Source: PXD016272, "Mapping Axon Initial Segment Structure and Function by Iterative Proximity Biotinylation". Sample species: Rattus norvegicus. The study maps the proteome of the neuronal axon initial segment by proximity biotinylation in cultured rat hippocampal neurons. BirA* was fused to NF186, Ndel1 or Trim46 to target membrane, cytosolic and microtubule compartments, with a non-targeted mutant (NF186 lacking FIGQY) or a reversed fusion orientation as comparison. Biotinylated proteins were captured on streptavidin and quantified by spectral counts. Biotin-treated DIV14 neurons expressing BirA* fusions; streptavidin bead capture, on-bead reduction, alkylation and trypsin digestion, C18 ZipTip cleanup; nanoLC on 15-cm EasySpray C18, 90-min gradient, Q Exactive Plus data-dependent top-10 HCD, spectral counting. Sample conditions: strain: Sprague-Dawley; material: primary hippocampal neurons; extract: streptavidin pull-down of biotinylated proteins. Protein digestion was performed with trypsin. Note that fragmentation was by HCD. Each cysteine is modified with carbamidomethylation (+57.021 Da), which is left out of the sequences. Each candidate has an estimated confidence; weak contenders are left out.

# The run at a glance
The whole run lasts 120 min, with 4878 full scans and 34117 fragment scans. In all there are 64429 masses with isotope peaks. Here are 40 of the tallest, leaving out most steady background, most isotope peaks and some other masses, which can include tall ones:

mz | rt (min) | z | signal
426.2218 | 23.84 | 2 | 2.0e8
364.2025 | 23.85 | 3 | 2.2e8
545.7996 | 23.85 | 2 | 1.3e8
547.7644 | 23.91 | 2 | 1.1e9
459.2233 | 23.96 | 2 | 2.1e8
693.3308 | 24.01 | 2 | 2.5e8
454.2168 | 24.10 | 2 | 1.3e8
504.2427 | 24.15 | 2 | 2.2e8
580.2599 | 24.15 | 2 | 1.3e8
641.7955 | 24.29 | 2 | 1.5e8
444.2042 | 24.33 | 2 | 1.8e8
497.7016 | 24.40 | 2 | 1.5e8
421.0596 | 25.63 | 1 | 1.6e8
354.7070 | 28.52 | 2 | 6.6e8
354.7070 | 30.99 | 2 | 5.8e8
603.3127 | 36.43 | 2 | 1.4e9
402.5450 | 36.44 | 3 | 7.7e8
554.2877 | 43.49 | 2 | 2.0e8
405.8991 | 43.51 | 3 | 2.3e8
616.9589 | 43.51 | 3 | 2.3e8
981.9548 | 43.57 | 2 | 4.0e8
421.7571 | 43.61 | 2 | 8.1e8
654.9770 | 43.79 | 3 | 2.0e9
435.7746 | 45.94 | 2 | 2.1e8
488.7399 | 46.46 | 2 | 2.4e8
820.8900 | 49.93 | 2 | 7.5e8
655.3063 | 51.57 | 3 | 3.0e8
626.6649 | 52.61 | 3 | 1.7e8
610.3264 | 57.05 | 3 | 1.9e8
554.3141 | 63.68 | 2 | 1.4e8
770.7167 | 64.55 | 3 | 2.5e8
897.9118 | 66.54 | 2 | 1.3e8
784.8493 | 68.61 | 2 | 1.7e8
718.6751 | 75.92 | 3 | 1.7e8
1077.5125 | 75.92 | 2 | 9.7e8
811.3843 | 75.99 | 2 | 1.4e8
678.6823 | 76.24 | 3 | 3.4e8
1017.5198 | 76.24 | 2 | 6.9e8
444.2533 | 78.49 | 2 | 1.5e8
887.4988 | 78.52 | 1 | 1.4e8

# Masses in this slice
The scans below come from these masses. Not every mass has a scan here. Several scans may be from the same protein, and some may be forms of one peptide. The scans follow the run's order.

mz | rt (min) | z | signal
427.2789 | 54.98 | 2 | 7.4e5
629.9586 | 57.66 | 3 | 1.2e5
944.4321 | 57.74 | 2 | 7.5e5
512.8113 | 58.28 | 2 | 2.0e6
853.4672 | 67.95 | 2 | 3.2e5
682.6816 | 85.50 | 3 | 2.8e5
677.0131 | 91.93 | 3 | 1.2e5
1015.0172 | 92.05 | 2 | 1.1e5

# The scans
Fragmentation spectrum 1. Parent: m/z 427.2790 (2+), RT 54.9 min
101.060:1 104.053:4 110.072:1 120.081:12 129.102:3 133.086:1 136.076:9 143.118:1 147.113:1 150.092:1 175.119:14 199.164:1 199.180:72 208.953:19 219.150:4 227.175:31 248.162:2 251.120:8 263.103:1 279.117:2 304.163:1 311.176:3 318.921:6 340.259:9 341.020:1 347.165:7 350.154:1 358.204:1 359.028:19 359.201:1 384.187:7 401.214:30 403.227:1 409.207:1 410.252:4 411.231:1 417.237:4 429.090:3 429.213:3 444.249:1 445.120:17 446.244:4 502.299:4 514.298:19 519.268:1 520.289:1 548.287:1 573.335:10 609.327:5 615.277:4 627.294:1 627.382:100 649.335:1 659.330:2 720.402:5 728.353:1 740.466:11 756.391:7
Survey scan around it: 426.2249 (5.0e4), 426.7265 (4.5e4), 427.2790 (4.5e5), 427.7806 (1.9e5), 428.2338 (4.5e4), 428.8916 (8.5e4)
Peak assignments: 175.119 is y1; 304.163 is y2; 401.214 is y3; 514.298 is y4; 627.382 is y5; 740.466 is y6; 227.175 is b2; 340.259 is b3; 384.187 is y3-NH3; 199.180 is a2
Proposed sequence: IILIPER
Confidence: very high

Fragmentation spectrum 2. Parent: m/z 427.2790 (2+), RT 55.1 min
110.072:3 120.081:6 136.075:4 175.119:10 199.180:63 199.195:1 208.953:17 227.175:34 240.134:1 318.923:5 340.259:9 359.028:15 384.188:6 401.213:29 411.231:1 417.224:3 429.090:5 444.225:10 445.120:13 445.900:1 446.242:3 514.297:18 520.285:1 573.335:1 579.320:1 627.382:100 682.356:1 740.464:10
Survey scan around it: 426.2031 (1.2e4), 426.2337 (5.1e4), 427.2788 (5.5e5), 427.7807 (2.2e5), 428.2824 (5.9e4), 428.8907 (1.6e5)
The same precursor as scan 1 and at about the same time. The peaks in common include scan 1's b2, b3, y1, y3, y4, y5 and y6.
Peak assignments: 175.119 is y1; 401.213 is y3; 514.297 is y4; 627.382 is y5; 740.464 is y6; 227.175 is b2; 340.259 is b3; 384.188 is y3-NH3; 199.180 is a2
Proposed sequence: IILIPER
Confidence: very high

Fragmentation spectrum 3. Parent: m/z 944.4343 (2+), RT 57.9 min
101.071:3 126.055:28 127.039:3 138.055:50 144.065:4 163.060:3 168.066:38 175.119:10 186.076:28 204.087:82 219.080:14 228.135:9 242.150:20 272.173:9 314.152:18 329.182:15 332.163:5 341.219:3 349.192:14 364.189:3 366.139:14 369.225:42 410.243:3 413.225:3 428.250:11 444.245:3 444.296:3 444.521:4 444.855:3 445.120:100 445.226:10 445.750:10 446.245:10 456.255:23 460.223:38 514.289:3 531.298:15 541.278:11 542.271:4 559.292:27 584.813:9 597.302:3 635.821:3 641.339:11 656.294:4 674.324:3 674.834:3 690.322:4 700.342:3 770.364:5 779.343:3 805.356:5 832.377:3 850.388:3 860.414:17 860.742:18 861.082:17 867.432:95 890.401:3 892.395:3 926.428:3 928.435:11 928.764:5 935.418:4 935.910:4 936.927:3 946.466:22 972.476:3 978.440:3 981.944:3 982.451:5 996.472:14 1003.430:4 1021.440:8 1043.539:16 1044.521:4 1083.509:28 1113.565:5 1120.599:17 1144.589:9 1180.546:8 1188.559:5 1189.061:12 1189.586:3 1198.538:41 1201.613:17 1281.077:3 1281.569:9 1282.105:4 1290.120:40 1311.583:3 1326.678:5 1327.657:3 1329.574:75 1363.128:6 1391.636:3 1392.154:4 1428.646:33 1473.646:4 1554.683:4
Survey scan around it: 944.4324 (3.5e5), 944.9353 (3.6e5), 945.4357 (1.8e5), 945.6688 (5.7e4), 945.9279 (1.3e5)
Peak assignments: 175.119 is y1; 272.173 is y2; 369.225 is y3; 456.255 is y4; 641.339 is y6; 867.432 is y8; 996.472 is y9; 1083.509 is y10; 1198.538 is y11; 1329.574 is y12; 1428.646 is y13; 219.080 is b2; 332.163 is b3; 460.223 is b4; 559.292 is b5; 690.322 is b6; 805.356 is b7; 892.395 is b8; 1021.440 is b9; 1311.583 is y12-H2O; 656.294 is y12-H2O++; 314.152 is b3-H2O; 541.278 is b5-H2O; 542.271 is b5-NH3; 1003.430 is b9-H2O; 531.298 is a5; 935.418 is p-H2O++; 935.910 is p-NH3++; 228.135 is int QV; 242.150 is int LQ; 329.182 is int SLQ; 341.219 is int LQV; 428.250 is int SLQV; 101.071 is Q immonium
Proposed sequence: MSLQVMDSEPEGQSPPR
Confidence: very high

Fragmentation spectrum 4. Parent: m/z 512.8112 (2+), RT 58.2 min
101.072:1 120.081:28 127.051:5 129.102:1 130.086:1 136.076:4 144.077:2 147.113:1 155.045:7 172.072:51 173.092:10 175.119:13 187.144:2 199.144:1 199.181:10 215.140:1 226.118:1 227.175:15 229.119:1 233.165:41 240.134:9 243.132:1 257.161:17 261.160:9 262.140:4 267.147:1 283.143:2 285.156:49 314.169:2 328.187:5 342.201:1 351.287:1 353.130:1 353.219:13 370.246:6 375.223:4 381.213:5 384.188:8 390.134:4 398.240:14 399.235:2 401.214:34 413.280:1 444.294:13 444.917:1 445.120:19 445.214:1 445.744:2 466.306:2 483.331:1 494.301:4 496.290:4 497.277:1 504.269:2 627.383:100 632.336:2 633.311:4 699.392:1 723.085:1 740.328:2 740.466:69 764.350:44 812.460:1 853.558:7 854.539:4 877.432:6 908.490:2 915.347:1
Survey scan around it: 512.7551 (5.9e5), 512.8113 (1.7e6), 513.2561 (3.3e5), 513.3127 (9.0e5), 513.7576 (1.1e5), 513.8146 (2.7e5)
Relative to scan 1, this peptide measures about 171.06 Da heavier. The peaks in common include that scan's y1, y3, y5 and y6. Shifted by that mass: that scan's b2 to 398.240 (b4 here).
Peak assignments: 175.119 is y1; 401.214 is y3; 627.383 is y5; 740.466 is y6; 853.558 is y7; 172.072 is b2; 285.156 is b3; 398.240 is b4; 384.188 is y3-NH3; 496.290 is y4-H2O; 497.277 is y4-NH3; 155.045 is b2-NH3; 267.147 is b3-H2O; 381.213 is b4-NH3; 494.301 is b5-NH3; 144.077 is a2; 257.161 is a3; 370.246 is a4; 199.181 is int II-CO; 227.175 is int II
Proposed sequence: GNIILIPER
Confidence: very high
Probably mixed in: FIMEELDK, 2+, precursor 512.76. Ions: 147.113 is y1; 261.160 is b2; 262.140 is y2; 375.223 is y3; 504.269 is y4; 633.311 is y5; 764.350 is y6; 877.432 is y7

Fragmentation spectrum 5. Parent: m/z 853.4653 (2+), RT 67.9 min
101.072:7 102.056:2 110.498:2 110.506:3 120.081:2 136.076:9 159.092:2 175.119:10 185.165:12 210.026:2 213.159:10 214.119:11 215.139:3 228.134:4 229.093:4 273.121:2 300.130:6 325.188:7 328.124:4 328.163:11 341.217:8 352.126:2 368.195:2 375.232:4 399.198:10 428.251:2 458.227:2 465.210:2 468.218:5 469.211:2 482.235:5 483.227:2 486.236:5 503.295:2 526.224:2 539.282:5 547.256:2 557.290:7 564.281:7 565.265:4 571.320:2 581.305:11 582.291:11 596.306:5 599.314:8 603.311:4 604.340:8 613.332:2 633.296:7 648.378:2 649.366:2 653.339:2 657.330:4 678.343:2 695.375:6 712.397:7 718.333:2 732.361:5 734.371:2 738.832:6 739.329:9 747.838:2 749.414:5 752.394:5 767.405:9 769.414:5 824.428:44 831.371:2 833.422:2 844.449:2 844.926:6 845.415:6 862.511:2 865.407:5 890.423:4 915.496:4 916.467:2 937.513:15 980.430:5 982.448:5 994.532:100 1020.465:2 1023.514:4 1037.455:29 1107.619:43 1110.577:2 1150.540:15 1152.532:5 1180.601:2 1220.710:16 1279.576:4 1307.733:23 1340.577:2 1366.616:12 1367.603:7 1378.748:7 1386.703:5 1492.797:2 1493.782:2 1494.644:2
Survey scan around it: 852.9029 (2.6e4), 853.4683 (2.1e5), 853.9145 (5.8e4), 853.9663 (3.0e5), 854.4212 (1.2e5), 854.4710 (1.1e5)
Peak assignments: 175.119 is y1; 375.232 is y3; 503.295 is y4; 604.340 is y5; 767.405 is y6; 824.428 is y7; 937.513 is y8; 994.532 is y9; 1107.619 is y10; 1220.710 is y11; 1307.733 is y12; 1492.797 is y14; 214.119 is b2; 328.163 is b3; 399.198 is b4; 486.236 is b5; 599.314 is b6; 712.397 is b7; 769.414 is b8; 468.218 is b5-H2O; 469.211 is b5-NH3; 581.305 is b6-H2O; 582.291 is b6-NH3; 695.375 is b7-NH3; 752.394 is b8-NH3; 571.320 is a6; 844.449 is p-H2O++; 228.134 is int GLG; 229.093 is int NN; 273.121 is int NAS; 300.130 is int NNA; 341.217 is int IGLG; 101.072 is Q immonium; 136.076 is Y immonium
Proposed sequence: VNNASLIGLGYTQSLR
Confidence: very high

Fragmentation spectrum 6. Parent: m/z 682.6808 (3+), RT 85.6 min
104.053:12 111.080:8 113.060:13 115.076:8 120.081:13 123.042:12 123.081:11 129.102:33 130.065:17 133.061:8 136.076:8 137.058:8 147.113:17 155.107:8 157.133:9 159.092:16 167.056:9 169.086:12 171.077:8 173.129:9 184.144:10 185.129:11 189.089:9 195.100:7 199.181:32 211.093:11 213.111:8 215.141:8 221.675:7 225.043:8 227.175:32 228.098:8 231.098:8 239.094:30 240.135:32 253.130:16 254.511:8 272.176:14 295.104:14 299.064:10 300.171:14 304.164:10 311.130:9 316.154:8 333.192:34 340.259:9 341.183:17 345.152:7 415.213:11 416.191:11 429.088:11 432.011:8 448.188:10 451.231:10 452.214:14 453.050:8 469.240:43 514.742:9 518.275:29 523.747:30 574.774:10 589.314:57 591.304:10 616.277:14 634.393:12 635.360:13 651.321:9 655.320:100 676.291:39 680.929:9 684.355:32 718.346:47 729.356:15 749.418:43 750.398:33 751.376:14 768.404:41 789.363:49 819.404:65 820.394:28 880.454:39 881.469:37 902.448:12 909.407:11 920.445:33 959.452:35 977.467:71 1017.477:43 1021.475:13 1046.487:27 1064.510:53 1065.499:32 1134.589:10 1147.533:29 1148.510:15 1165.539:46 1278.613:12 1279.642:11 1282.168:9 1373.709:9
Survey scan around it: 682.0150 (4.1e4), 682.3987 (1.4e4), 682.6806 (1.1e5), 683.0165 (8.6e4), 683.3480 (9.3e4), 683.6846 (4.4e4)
Peak assignments: 304.164 is y2; 676.291 is y5; 789.363 is y6; 902.448 is y7; 1017.477 is y8; 448.188 is b4; 616.277 is b6; 729.356 is b7; 104.053 is M immonium
Proposed sequence: QTAM(ox)PAISVLDLLQDEER isolated at M+1
Confidence: moderate

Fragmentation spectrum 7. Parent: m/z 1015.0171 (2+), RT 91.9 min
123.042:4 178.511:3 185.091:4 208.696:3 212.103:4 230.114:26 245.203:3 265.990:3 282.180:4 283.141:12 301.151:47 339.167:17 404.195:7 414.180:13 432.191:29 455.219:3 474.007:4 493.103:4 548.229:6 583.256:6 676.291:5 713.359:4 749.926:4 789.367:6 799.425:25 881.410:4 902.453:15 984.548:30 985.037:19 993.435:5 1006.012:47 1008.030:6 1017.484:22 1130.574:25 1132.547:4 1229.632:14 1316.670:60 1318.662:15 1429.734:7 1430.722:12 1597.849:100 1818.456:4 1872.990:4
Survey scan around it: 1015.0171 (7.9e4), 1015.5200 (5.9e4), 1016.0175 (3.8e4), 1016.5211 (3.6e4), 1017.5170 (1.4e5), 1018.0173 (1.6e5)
Peak assignments: 548.229 is y4; 676.291 is y5; 789.367 is y6; 902.453 is y7; 1017.484 is y8; 1130.574 is y9; 1229.632 is y10; 1316.670 is y11; 1429.734 is y12; 1597.849 is y14; 799.425 is y14++; 230.114 is b2; 301.151 is b3; 432.191 is b4; 713.359 is b7; 212.103 is b2-H2O; 283.141 is b3-H2O; 414.180 is b4-H2O; 583.256 is b6-NH3; 404.195 is a4; 1006.012 is p-H2O++; 282.180 is int PAI
Proposed sequence: QTAMPAISVLDLLQDEER
Confidence: very high

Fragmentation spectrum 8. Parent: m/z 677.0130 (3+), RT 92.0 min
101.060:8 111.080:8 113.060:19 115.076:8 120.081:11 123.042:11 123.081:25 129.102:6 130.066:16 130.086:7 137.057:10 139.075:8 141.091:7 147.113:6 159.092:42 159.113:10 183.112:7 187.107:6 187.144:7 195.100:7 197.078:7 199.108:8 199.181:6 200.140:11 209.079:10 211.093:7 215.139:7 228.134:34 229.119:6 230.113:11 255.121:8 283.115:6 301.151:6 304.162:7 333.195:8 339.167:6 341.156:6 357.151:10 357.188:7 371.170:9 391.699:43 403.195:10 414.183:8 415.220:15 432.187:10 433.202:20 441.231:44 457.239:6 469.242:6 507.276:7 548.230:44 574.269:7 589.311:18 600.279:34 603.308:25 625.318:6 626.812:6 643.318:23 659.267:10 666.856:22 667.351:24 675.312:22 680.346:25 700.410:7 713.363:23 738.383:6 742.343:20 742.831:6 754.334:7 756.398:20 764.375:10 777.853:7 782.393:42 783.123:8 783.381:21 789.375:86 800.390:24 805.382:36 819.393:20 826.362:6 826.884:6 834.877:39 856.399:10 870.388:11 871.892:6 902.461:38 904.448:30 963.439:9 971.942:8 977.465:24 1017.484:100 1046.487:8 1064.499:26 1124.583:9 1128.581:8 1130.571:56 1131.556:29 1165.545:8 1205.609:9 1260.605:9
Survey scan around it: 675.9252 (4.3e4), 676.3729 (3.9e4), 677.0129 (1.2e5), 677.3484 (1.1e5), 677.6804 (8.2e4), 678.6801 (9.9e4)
The same neutral mass as scan 7, at another charge and at about the same time. Recurring here: that scan's b3, b4, b7, y4, y6, y7, y8 and y9.
Peak assignments: 304.162 is y2; 433.202 is y3; 548.230 is y4; 789.375 is y6; 902.461 is y7; 1017.484 is y8; 1130.571 is y9; 230.113 is b2; 301.151 is b3; 432.187 is b4; 600.279 is b6; 713.363 is b7; 800.390 is b8; 659.267 is y5-NH3; 414.183 is b4-H2O; 782.393 is b8-H2O; 783.381 is b8-NH3; 415.220 is int SVLD
Proposed sequence: QTAMPAISVLDLLQDEER
Confidence: very high

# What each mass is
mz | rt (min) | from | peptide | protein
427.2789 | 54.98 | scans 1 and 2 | IILIPER | Plppr4
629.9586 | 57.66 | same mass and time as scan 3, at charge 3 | MSLQVMDSEPEGQSPPR | Plppr4
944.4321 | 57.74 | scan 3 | MSLQVMDSEPEGQSPPR | Plppr4
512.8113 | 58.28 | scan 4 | GNIILIPER | Plppr4
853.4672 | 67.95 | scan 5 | VNNASLIGLGYTQSLR | Vdac3
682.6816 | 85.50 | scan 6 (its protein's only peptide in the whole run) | QTAM(ox)PAISVLDLLQDEER isolated at M+1 (uncertain) | Afadin (A6KS85), if the peptide is right (rests on one peptide)
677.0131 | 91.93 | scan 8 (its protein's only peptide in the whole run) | QTAMPAISVLDLLQDEER | Afadin (A6KS85) (rests on one peptide)
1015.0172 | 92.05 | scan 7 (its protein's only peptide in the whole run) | QTAMPAISVLDLLQDEER | Afadin (A6KS85) (rests on one peptide)

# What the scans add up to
- Scans 1, 2, 3 and 4: 3 peptides of Phospholipid phosphatase-related protein type 4 (Plppr4, Q7TMB7). These scans cover residues 461-477 and 735-743 of its 766 residues.